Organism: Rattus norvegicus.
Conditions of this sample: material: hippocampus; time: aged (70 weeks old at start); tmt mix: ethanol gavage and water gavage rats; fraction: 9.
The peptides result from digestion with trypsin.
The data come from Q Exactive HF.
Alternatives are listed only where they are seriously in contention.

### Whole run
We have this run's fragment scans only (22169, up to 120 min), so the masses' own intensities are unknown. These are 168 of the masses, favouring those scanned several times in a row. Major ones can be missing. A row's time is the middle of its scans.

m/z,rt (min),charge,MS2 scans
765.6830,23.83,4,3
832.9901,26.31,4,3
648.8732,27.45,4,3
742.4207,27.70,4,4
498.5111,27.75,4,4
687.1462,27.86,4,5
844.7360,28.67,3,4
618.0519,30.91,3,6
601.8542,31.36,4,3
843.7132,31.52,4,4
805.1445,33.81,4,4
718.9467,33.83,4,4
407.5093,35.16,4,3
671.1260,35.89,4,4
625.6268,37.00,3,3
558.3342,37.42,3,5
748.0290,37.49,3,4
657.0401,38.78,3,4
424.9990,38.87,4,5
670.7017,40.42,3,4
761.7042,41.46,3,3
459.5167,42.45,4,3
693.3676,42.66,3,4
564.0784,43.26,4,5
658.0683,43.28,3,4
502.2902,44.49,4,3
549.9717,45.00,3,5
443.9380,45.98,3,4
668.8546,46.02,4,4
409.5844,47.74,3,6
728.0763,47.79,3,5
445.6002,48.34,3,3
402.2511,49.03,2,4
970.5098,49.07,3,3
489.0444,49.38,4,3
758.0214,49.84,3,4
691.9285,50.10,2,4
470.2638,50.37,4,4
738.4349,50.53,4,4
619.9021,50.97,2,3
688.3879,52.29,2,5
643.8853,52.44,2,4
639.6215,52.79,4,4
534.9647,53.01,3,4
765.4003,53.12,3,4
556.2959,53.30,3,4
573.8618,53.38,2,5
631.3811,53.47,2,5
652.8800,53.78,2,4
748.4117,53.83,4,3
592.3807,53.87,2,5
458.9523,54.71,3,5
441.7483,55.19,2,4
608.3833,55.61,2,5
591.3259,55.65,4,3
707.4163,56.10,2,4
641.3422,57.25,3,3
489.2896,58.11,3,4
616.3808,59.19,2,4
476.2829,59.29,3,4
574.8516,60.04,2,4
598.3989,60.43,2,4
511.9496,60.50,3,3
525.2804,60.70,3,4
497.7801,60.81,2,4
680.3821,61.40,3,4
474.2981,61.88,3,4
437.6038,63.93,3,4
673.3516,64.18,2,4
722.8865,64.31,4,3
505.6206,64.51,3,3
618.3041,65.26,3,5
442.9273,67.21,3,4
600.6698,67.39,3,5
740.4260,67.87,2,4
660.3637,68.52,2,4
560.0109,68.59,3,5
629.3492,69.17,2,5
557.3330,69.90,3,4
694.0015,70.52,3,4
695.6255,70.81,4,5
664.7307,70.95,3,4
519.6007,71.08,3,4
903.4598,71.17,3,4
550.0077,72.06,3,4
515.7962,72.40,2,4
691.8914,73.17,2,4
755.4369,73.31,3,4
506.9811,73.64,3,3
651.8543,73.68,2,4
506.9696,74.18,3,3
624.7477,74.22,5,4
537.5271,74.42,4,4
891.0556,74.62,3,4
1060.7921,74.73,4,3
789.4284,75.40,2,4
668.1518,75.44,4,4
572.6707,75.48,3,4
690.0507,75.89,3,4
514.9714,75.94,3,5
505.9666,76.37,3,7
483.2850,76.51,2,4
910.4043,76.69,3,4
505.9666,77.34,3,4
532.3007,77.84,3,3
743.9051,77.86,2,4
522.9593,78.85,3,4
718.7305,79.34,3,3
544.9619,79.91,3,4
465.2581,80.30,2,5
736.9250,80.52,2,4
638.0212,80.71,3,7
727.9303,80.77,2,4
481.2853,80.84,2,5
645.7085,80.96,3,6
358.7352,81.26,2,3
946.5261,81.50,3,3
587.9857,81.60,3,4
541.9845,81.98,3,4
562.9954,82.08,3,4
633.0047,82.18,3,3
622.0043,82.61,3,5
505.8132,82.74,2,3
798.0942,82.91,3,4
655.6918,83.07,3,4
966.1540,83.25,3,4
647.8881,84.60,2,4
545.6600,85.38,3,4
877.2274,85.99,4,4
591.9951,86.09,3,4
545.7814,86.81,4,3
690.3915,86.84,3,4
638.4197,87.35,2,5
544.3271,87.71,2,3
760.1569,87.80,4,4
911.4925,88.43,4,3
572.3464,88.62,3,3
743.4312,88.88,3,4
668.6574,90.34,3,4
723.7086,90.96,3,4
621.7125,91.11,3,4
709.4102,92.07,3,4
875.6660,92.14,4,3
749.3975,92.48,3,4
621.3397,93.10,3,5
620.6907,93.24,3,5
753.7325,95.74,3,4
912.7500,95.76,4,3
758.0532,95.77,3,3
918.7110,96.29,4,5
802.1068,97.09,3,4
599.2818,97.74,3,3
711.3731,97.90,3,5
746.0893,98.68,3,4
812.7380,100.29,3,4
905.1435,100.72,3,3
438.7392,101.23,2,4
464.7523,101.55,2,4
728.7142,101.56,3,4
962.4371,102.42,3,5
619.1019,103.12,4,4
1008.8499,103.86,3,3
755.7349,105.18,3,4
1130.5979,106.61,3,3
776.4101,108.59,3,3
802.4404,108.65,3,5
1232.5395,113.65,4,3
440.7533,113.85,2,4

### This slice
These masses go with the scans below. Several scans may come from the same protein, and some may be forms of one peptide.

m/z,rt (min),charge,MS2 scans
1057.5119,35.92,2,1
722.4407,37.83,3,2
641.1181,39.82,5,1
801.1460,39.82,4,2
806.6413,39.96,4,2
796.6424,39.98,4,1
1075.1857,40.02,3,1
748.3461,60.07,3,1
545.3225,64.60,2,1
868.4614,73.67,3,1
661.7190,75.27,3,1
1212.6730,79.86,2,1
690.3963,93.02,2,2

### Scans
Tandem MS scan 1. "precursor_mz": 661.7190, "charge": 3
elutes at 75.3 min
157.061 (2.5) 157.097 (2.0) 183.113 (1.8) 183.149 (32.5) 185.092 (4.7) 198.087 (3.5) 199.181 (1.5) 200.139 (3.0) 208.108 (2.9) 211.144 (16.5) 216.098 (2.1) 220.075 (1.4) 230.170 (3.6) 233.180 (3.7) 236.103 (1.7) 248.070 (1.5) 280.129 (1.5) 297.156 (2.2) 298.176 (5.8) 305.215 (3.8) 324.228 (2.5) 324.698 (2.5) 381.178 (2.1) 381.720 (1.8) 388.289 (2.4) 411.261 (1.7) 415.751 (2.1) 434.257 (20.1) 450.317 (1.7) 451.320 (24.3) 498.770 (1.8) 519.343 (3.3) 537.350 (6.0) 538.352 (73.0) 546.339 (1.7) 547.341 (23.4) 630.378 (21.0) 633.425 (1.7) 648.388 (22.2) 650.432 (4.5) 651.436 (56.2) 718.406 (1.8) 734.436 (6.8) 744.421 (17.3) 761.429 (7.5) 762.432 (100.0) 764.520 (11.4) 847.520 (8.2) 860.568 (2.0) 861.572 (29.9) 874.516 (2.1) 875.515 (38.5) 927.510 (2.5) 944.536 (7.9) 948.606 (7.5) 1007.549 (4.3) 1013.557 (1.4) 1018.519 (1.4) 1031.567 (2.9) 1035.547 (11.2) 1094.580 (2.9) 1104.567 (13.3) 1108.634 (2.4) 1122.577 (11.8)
Suggested sequence: [TMTpro]-ELTNIC[Carbamidomethyl]SPIISK[TMTpro]
Probability: 0.99
Other contenders: none
Fragment assignments:
762.432,b4
538.352,y2
651.436,y3
875.515,b5
183.149,PI-CO internal
861.572,y5
451.320,y1
547.341,b2
648.388,b3
630.378,b3-H2O
434.257,b1
744.421,b4-H2O
211.144,PI internal
1104.567,b7-H2O
1122.577,b7
764.520,y4
1035.547,b6
847.520,a5
948.606,y6
734.436,a4
298.176,SPI internal
185.092,SP internal
1007.549,a6
305.215,cleaved tag
198.087,TN-H2O internal
519.343,a2
1094.580,a7
324.228,PII internal
1108.634,y7
216.098,TN internal
157.097,SP-CO internal
633.425,y3-H2O
411.261,SPII internal
248.070,C[Carbamidomethyl]S internal
220.075,C[Carbamidomethyl]S-CO internal
1018.519,b6-NH3

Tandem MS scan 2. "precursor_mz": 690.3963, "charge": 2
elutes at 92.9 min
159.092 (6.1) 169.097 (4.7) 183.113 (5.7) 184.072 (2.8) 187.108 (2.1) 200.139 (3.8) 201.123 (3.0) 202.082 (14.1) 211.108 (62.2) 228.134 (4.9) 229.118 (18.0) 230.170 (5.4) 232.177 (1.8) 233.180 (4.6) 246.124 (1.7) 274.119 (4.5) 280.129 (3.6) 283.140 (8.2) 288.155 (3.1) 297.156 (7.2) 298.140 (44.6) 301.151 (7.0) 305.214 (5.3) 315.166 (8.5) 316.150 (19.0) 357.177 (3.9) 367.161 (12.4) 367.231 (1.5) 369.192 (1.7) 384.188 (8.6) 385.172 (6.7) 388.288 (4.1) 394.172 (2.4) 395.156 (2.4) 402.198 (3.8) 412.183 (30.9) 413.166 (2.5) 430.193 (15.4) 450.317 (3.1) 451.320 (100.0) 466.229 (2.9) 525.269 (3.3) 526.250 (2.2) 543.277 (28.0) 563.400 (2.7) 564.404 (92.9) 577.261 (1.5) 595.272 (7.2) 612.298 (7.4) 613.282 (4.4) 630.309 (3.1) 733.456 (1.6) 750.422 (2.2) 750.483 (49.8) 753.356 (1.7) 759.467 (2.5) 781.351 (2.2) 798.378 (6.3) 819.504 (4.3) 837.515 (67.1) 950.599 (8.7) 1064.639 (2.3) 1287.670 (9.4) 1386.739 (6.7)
Suggested sequence: [Acetyl]-SVSNLSWLK[TMTpro]
Probability: 0.99
Other contenders: none
Fragment assignments:
451.320,y1
564.404,y2
837.515,y4
211.108,b2-H2O
750.483,y3
298.140,b3-H2O
412.183,b4-H2O
543.277,b5
316.150,b3
229.118,b2
430.193,b4
202.082,SN internal
950.599,y5
315.166,SNL internal
283.140,VSN-H2O internal
612.298,b6-H2O
297.156,SNL-H2O internal
301.151,VSN internal
798.378,b7-H2O
159.092,imm W
305.214,cleaved tag
228.134,NL internal
169.097,VS-H2O internal
274.119,SW internal
613.282,b6-NH3
819.504,y4-H2O
402.198,a4
200.139,NL-CO internal
525.269,b5-H2O
288.155,a3
630.309,b6
201.123,a2
184.072,SN-H2O internal
413.166,b4-NH3
1064.639,y6
526.250,b5-NH3
187.108,VS internal
246.124,SW-CO internal
733.456,y3-NH3

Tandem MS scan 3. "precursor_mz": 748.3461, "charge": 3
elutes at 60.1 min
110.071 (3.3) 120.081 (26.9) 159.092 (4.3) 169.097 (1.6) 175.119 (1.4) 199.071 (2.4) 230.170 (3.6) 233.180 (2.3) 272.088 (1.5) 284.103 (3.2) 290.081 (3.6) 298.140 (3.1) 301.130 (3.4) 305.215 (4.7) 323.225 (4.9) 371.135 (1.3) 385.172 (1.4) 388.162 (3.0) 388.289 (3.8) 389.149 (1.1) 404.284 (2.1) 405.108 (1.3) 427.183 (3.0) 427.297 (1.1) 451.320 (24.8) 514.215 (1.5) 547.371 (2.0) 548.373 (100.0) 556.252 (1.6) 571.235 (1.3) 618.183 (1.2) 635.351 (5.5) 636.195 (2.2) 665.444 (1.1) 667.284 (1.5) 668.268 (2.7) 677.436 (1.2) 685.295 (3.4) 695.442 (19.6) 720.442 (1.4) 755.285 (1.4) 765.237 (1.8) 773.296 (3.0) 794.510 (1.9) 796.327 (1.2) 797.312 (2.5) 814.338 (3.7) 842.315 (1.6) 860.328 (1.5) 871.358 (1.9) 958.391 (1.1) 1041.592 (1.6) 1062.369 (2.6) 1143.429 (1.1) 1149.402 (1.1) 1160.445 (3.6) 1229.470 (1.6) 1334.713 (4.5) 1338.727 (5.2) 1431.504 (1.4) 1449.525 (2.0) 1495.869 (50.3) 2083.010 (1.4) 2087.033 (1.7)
Suggested sequence: WNSPAEEGSSDC[Carbamidomethyl]EVFPK[TMTpro]
Probability: 0.99
Other contenders: none
Fragment assignments:
548.373,y2
120.081,imm F
451.320,y1
695.442,y3
305.215,cleaved tag
159.092,imm W
814.338,b7
1160.445,b11
290.081,C[Carbamidomethyl]E internal
301.130,b2
685.295,b6
284.103,b2-NH3
298.140,PAE internal
427.183,PAEE internal
388.162,b3
668.268,b6-NH3
797.312,b7-NH3
1449.525,b13
794.510,y4
871.358,b8
556.252,b5
169.097,PA internal
667.284,b6-H2O
385.172,SPAE internal
1431.504,b13-H2O
371.135,b3-NH3
405.108,DC[Carbamidomethyl]E internal
571.235,PAEEGS internal
796.327,b7-H2O
677.436,y3-H2O
389.149,C[Carbamidomethyl]EV internal
1143.429,b11-NH3
958.391,b9

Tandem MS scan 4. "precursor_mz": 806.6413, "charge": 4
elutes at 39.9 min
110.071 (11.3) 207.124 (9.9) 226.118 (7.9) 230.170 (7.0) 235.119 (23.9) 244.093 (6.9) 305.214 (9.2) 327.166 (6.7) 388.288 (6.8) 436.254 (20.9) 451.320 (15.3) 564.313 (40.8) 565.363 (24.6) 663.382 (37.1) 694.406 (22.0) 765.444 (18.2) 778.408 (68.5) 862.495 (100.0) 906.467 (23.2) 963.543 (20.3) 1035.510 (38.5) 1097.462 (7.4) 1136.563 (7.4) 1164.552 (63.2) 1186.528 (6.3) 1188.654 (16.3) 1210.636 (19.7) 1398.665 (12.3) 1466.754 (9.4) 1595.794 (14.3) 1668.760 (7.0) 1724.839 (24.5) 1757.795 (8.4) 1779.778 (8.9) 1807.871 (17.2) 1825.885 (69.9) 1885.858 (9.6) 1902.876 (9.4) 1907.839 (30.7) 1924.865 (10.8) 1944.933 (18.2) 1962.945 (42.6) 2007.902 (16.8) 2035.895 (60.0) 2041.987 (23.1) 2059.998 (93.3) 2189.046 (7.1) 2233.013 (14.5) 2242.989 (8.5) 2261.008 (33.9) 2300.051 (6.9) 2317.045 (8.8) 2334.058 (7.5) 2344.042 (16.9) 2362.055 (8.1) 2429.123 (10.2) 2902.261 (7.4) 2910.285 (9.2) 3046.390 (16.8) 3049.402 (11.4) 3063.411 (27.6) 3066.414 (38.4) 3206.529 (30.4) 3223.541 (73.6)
Suggested sequence: [TMTpro]-MQVDQEEPHTEEQQPQTPAENK[TMTpro] + a sodium ion in place of a proton (+21.982 Da) (site open)
Probability: 0.90
Other contenders: none
Fragment assignments:
862.495,y5
2059.998,y15
3223.541,precursor
1825.885,y13
778.408,b4
1164.552,b7
2035.895,b14
1962.945,y14
564.313,b2
1035.510,b6
663.382,b3
2261.008,b16
1907.839,b13
565.363,y2
1724.839,y12
235.119,PH internal
906.467,b5
2041.987,y15-H2O
694.406,y3
436.254,b1
963.543,y6
1944.933,y14-H2O
765.444,y4
1807.871,y13-H2O
2344.042,b17-H2O
2007.902,a14
1188.654,y8
451.320,y1
2233.013,a16
1595.794,y11
1398.665,b9
110.071,imm H
2429.123,y18-NH3
207.124,PH-CO internal
305.214,cleaved tag
1779.778,b12
2242.989,b16-H2O
2362.055,b17
226.118,QP internal
2334.058,a17
1136.563,a7
2189.046,y16
244.093,DQ internal
327.166,PQT internal

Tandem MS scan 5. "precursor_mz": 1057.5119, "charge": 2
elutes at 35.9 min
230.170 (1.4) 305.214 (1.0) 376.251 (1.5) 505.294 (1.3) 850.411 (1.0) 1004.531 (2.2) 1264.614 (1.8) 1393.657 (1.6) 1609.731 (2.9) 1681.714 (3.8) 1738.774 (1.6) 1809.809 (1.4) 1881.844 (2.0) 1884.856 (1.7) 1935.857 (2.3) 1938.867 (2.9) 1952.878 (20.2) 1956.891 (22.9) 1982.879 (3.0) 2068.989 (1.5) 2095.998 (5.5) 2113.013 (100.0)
Suggested sequence: [TMTpro]-AESEEMETSQAGSK[TMTpro] plus a sodium ion in place of a proton (+21.982 Da), site not determined
Probability: 0.40
Other contenders: none
Fragment assignments:
1609.731,y12
1264.614,y9
1738.774,y13
1393.657,y10
376.251,b1
505.294,b2
305.214,cleaved tag
850.411,b5

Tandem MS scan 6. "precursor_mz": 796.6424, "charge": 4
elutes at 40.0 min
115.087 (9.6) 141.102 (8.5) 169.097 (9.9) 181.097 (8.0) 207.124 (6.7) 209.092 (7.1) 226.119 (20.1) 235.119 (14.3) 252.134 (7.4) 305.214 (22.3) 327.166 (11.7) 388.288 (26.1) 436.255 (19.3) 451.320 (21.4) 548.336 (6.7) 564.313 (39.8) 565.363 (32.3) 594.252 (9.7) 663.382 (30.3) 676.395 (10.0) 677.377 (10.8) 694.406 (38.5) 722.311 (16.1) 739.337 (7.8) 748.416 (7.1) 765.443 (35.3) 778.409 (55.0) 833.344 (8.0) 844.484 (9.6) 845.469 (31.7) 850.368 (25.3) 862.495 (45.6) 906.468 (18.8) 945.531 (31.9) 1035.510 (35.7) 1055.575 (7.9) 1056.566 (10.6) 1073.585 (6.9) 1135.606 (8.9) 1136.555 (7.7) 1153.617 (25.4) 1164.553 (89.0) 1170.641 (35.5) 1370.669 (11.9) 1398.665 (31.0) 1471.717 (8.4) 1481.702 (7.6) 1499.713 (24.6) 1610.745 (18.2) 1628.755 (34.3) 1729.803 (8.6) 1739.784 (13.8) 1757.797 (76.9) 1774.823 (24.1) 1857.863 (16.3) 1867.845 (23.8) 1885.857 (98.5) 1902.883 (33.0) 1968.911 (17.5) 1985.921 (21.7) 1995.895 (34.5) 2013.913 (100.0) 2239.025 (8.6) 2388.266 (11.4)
Suggested sequence: unknown

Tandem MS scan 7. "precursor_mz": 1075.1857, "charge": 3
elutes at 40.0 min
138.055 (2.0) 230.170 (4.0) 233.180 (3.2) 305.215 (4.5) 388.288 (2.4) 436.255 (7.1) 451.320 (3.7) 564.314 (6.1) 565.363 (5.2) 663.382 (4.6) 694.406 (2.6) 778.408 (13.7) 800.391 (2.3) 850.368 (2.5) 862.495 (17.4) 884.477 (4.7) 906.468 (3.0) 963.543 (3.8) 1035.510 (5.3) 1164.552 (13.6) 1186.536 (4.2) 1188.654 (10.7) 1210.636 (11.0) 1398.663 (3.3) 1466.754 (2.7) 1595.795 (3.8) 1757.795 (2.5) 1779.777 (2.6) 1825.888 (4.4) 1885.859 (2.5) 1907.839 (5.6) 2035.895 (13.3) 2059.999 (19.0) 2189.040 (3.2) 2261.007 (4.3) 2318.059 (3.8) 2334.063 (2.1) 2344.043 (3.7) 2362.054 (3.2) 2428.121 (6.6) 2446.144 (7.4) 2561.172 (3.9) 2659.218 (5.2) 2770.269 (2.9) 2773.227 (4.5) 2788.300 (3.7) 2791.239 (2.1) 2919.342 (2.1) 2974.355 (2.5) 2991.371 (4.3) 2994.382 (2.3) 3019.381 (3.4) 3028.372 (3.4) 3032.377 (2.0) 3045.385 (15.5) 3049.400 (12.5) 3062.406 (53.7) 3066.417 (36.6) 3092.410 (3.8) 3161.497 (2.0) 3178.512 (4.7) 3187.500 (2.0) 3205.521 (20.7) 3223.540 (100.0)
The same neutral mass as scan 4, at another charge and at about the same time. Shared peaks include that scan's y3, y5, y6, y8, y11, y13, y15 and y16.
Suggested sequence: [TMTpro]-MQVDQEEPHTEEQQPQTPAENK[TMTpro], carrying a sodium ion in place of a proton (+21.982 Da) at an undetermined site
Probability: 0.90
Other contenders: none
Fragment assignments:
3223.540,precursor
2059.999,y15
862.495,y5
778.408,b4
1164.552,b7
2035.895,b14
1188.654,y8
2446.144,y18
436.255,b1
2428.121,y18-H2O
564.314,b2
1907.839,b13
1035.510,b6
565.363,y2
663.382,b3
2773.227,b21
305.215,cleaved tag
1825.888,y13
2261.007,b16
2561.172,y19
963.543,y6
1595.795,y11
2344.043,b17-H2O
2788.300,y21
451.320,y1
1398.663,b9
2189.040,y16
2362.054,b17
906.468,b5
2770.269,y21-H2O
1779.777,b12
694.406,y3
2334.063,a17

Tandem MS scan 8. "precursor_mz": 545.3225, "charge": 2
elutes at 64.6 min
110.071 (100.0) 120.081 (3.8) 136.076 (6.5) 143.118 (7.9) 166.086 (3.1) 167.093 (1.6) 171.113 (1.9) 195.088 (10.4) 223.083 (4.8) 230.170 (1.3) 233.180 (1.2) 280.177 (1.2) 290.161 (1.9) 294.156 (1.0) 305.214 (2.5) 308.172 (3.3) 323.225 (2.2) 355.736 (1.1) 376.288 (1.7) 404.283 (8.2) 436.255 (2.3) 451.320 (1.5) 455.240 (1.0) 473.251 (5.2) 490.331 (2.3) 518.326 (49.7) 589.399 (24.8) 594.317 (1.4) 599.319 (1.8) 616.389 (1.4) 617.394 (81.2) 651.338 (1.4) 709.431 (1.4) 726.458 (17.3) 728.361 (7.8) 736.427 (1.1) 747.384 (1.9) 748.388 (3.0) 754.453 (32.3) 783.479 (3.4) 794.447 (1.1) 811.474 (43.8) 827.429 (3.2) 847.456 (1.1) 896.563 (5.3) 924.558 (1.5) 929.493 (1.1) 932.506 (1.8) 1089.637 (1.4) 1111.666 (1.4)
Suggested sequence: [TMTpro]-VNVHGIF
Probability: 0.98
Other contenders: none
Fragment assignments:
110.071,imm H
617.394,b3
518.326,b2
811.474,b5
754.453,b4
589.399,a3
726.458,a4
195.088,HG internal
404.283,b1
143.118,GI-CO internal
896.563,a6
473.251,y4
120.081,imm F
783.479,a5
308.172,HGI internal
166.086,y1
305.214,cleaved tag
490.331,a2
171.113,GI internal
376.288,a1
167.093,HG-CO internal
924.558,b6
1089.637,precursor
794.447,b5-NH3
455.240,y4-H2O
294.156,VHG internal

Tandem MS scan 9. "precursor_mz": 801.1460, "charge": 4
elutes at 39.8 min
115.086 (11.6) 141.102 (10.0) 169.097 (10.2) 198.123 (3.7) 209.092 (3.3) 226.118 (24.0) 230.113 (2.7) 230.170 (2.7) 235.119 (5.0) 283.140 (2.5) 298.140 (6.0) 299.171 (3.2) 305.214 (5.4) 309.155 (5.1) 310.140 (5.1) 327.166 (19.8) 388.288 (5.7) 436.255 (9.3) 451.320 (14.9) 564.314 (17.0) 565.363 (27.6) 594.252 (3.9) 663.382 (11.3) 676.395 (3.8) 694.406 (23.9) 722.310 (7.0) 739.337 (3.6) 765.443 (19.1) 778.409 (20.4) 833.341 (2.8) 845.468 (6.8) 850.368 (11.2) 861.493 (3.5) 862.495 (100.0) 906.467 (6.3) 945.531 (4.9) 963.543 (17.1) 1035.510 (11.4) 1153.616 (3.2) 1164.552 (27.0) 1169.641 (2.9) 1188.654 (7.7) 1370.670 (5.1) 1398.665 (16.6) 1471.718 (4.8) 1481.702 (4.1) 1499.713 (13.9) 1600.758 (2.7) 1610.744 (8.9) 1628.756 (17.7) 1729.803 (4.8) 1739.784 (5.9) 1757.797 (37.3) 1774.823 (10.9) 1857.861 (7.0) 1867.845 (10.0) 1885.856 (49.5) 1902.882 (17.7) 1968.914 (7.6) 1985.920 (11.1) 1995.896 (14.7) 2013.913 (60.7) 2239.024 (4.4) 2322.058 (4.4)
Compared with scan 7, this peptide measures about 21.98 Da lighter. The peaks in common include scan 7's b7, b9, y1, y2, y3, y5, y6 and y8. Moved by the same mass: scan 7's b12 to 1757.797, b13 to 1885.856, b14 to 2013.913, b16 to 2239.024.
Suggested sequence: [TMTpro]-MQVDQEEPHTEEQQPQTPAENK[TMTpro]
Probability: 0.99
Other contenders: none
Fragment assignments:
862.495,y5
2013.913,b14
1885.856,b13
1757.797,b12
565.363,y2
1164.552,b7
226.118,QP internal
694.406,y3
778.409,b4
327.166,PQT internal
765.443,y4
1628.756,b11
963.543,y6
564.314,b2
1398.665,b9
451.320,y1
1995.896,b14-H2O
1499.713,b10
1035.510,b6
663.382,b3
1985.920,a14
169.097,PA internal
141.102,PA-CO internal
1867.845,b13-H2O
436.255,b1
1610.744,b11-H2O
1188.654,y8
1857.861,a13
722.310,PHTEEQ internal
845.468,y5-NH3
906.467,b5
298.140,PAE internal
1739.784,b12-H2O
305.214,cleaved tag
1370.670,a9
309.155,PQT-H2O internal
235.119,PH internal
945.531,y6-H2O
1471.718,a10
1729.803,a12
2239.024,b16
2322.058,b17-H2O
1481.702,b10-H2O
594.252,PHTEE internal
676.395,y3-H2O
198.123,QP-CO internal
1600.758,a11
230.113,QT internal

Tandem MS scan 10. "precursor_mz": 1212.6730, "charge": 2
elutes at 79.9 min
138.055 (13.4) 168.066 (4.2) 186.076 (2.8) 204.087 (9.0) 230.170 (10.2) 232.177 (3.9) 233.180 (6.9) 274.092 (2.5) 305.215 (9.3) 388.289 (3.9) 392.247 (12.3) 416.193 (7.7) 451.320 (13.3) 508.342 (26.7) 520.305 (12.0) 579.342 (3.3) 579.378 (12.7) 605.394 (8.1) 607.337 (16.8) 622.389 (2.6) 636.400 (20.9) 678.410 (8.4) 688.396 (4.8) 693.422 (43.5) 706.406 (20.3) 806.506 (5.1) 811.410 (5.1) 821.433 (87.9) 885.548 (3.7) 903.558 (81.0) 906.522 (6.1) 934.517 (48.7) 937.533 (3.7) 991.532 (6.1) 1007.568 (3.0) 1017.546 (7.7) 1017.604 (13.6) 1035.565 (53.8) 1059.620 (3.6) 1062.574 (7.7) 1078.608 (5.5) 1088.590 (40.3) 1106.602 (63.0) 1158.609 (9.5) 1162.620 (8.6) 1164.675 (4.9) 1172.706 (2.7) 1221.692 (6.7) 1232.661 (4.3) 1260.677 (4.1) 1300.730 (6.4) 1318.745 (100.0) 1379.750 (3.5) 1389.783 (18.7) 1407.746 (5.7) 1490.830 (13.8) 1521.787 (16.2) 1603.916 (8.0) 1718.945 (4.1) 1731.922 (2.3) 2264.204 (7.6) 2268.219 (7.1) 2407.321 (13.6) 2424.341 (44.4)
Suggested sequence: [TMTpro]-SQSVDITAPGFNPLGGAGK[TMTpro]
Probability: 0.99
Other contenders: none
Fragment assignments:
1318.745,y11
821.433,b5
903.558,y7
1106.602,b8
1035.565,b7
934.517,b6
2424.341,precursor
693.422,y5
1088.590,b8-H2O
508.342,y2
636.400,y4
706.406,b4
1389.783,y12
607.337,b3
1521.787,b12
1490.830,y13
1017.604,y8
451.320,y1
579.378,y3
392.247,b1
520.305,b2
305.215,cleaved tag
678.410,a4
1603.916,y14
1017.546,b7-H2O
416.193,PGFN internal
1221.692,y10
906.522,a6
1407.746,b11
1078.608,a8
806.506,y6
1164.675,y9
688.396,b4-H2O
1718.945,y15
1260.677,b10
1379.750,a11
579.342,a3
1007.568,a7
1731.922,b14

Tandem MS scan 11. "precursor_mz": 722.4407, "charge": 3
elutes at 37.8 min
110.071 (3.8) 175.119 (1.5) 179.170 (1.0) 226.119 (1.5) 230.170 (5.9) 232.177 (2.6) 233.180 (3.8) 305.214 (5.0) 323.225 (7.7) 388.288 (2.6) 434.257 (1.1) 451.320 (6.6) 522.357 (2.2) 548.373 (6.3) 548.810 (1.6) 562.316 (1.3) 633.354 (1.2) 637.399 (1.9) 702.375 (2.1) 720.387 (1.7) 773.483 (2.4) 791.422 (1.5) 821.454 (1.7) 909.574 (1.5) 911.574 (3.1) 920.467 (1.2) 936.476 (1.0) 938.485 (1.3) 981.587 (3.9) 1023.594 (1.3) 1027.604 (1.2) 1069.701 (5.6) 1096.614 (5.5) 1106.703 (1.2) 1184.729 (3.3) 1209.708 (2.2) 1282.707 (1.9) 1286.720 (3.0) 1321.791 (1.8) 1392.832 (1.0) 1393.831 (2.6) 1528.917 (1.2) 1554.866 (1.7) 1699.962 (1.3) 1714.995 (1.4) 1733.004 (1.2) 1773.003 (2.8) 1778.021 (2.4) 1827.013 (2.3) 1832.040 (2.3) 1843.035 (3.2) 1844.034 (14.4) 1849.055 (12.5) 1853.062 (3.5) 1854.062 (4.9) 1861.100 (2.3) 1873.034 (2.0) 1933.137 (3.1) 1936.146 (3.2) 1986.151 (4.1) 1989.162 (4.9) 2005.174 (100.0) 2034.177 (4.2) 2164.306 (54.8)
Suggested sequence: [TMTpro]-EK[TMTpro]DDK[TMTpro]WK[TMTpro]
Probability: 0.90
Other contenders: none
Fragment assignments:
451.320,y1
1069.701,y3
1096.614,b4
305.214,cleaved tag
981.587,b3
1184.729,y4
637.399,y2
548.810,b4++
1714.995,b6
1528.917,b5
434.257,b1

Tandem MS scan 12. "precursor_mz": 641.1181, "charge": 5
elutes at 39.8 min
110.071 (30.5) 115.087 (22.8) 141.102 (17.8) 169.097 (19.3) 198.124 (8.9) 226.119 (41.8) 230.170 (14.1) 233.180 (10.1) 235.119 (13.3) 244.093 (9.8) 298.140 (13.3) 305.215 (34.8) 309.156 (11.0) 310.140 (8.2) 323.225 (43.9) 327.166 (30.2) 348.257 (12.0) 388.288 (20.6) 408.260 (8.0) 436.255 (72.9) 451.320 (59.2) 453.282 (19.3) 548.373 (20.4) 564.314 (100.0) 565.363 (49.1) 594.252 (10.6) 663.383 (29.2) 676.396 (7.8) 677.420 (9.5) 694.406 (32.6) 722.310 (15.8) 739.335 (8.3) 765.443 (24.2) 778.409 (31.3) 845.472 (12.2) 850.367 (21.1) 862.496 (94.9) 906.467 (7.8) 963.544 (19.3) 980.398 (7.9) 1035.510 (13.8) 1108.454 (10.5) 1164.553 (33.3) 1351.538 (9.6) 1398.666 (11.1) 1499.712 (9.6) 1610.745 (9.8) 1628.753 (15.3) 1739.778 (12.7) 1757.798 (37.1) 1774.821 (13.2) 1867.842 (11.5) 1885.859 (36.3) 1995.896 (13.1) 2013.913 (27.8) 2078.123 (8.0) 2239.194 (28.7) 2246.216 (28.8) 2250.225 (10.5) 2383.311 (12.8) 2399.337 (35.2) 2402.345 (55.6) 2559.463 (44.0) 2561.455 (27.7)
The same neutral mass as scan 9, at another charge and at about the same time. Shared peaks include scan 9's b13, b14, y1, y2, y3, y4, y5 and y6.
Suggested sequence: [TMTpro]-MQVDQEEPHTEEQQPQTPAENK[TMTpro]
Probability: 0.99
Other contenders: none
Fragment assignments:
564.314,b2
862.496,y5
436.255,b1
451.320,y1
565.363,y2
226.119,QP internal
1757.798,b12
1885.859,b13
305.215,cleaved tag
1164.553,b7
694.406,y3
778.409,b4
110.071,imm H
327.166,PQT internal
663.383,b3
2013.913,b14
765.443,y4
169.097,PA internal
963.544,y6
141.102,PA-CO internal
722.310,PHTEEQ internal
1628.753,b11
1035.510,b6
298.140,PAE internal
235.119,PH internal
1995.896,b14-H2O
1739.778,b12-H2O
845.472,y5-NH3
1867.842,b13-H2O
1398.666,b9
309.156,PQT-H2O internal
594.252,PHTEE internal
1610.745,b11-H2O
244.093,DQ internal
1499.712,b10
198.124,QP-CO internal
408.260,a1
676.396,y3-H2O
906.467,b5

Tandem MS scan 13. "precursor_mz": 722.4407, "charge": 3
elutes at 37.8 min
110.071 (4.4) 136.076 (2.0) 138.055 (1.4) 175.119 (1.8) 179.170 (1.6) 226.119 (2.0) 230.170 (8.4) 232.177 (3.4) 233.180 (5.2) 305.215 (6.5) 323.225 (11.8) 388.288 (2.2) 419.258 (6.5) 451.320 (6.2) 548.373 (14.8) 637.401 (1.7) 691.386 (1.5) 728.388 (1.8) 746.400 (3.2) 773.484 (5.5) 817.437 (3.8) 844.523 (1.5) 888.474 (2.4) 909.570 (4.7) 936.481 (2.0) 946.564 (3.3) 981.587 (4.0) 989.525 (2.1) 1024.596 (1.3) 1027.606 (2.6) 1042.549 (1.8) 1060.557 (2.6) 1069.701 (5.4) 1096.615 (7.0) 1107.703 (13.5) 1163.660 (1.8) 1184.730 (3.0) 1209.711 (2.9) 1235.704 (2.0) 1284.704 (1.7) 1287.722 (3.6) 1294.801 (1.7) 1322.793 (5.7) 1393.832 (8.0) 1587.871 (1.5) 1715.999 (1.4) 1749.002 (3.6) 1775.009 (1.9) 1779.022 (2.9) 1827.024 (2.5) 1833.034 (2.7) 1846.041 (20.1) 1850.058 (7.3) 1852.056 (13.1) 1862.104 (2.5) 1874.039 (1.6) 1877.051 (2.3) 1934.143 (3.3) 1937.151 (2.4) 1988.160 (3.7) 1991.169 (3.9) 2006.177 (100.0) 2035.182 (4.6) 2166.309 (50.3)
Same precursor as scan 11 and at about the same time. Shared peaks include scan 11's b3, b4, y1, y2, y3 and y4.
Suggested sequence: [TMTpro]-EK[TMTpro]DDK[TMTpro]WK[TMTpro]
Probability: 0.90
Other contenders: none
Fragment assignments:
1096.615,b4
305.215,cleaved tag
451.320,y1
1069.701,y3
981.587,b3
1184.730,y4
637.401,y2

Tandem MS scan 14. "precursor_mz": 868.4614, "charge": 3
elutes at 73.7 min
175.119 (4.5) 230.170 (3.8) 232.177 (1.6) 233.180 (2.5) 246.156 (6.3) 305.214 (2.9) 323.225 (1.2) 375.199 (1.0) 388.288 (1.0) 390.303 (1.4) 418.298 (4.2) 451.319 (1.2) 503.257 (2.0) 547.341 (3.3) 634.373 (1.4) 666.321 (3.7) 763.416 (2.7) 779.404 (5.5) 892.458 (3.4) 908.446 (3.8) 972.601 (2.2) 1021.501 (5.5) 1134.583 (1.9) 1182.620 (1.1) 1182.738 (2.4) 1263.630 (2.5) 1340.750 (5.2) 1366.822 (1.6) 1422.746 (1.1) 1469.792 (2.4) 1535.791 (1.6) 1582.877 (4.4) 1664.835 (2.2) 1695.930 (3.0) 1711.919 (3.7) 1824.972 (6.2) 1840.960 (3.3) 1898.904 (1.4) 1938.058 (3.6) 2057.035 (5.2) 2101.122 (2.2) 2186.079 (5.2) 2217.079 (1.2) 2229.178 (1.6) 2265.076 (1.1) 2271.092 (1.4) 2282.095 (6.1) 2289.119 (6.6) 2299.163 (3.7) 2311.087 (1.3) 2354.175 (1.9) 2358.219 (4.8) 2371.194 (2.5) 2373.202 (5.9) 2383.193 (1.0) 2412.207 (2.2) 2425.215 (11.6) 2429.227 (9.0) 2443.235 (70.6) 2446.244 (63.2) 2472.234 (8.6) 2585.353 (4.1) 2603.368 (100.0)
Suggested sequence: [TMTpro]-LESEEELEK[TMTpro]ELYQEAR
Probability: 0.99
Other contenders: none
Fragment assignments:
2603.368,precursor
246.156,y2
1824.972,b10
1021.501,b6
779.404,y6
1340.750,y8
2057.035,y14
2186.079,y15
2358.219,b14
175.119,y1
1582.877,y10
418.298,b1
908.446,y7
1711.919,y11
666.321,y5
1938.058,b11
892.458,b5
1840.960,y12
547.341,b2
1695.930,b9
305.214,cleaved tag
763.416,b4
1263.630,b8
1469.792,y9
2101.122,b12
503.257,y4
1134.583,b7
2229.178,b13
634.373,b3
390.303,a1
375.199,y3

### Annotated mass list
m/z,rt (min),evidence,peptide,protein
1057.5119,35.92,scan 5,[TMTpro]-AESEEMETSQAGSK[TMTpro] + a sodium ion in place of a proton (+21.982 Da) (site open) (only a guess),"Hspa4, if the peptide is right"
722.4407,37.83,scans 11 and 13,[TMTpro]-EK[TMTpro]DDK[TMTpro]WK[TMTpro],Smap2
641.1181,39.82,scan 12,[TMTpro]-MQVDQEEPHTEEQQPQTPAENK[TMTpro],Hspa4
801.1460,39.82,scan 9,[TMTpro]-MQVDQEEPHTEEQQPQTPAENK[TMTpro],Hspa4
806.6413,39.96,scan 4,[TMTpro]-MQVDQEEPHTEEQQPQTPAENK[TMTpro] + a sodium ion in place of a proton (+21.982 Da) (site open),Hspa4
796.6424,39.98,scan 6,unknown,-
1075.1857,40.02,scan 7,[TMTpro]-MQVDQEEPHTEEQQPQTPAENK[TMTpro] with a sodium ion in place of a proton (+21.982 Da) (unlocalised),Hspa4
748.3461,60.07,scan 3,WNSPAEEGSSDC[Carbamidomethyl]EVFPK[TMTpro],Hspa4
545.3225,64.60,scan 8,[TMTpro]-VNVHGIF,Hspa4
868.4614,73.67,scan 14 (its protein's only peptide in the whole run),[TMTpro]-LESEEELEK[TMTpro]ELYQEAR,Mtx1 (rests on one peptide)
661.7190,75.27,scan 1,[TMTpro]-ELTNIC[Carbamidomethyl]SPIISK[TMTpro],Hspa4
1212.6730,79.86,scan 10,[TMTpro]-SQSVDITAPGFNPLGGAGK[TMTpro],Oxr1
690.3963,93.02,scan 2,[Acetyl]-SVSNLSWLK[TMTpro],Oxr1

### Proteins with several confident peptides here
- Scans 1, 3, 4, 7, 8, 9 and 12: 4 peptides of Heat shock 70 kDa protein 4 (Hspa4, O88600). These scans cover residues 406-422, 484-490, 522-543 and 774-785 of its 840 residues. Scan 5 may belong here too.
- Scans 2 and 10: 2 peptides of Oxidation resistance protein 1 (Oxr1, A0A0G2K7Y2). These scans cover residues 2-10 and 13-31 of its 873 residues.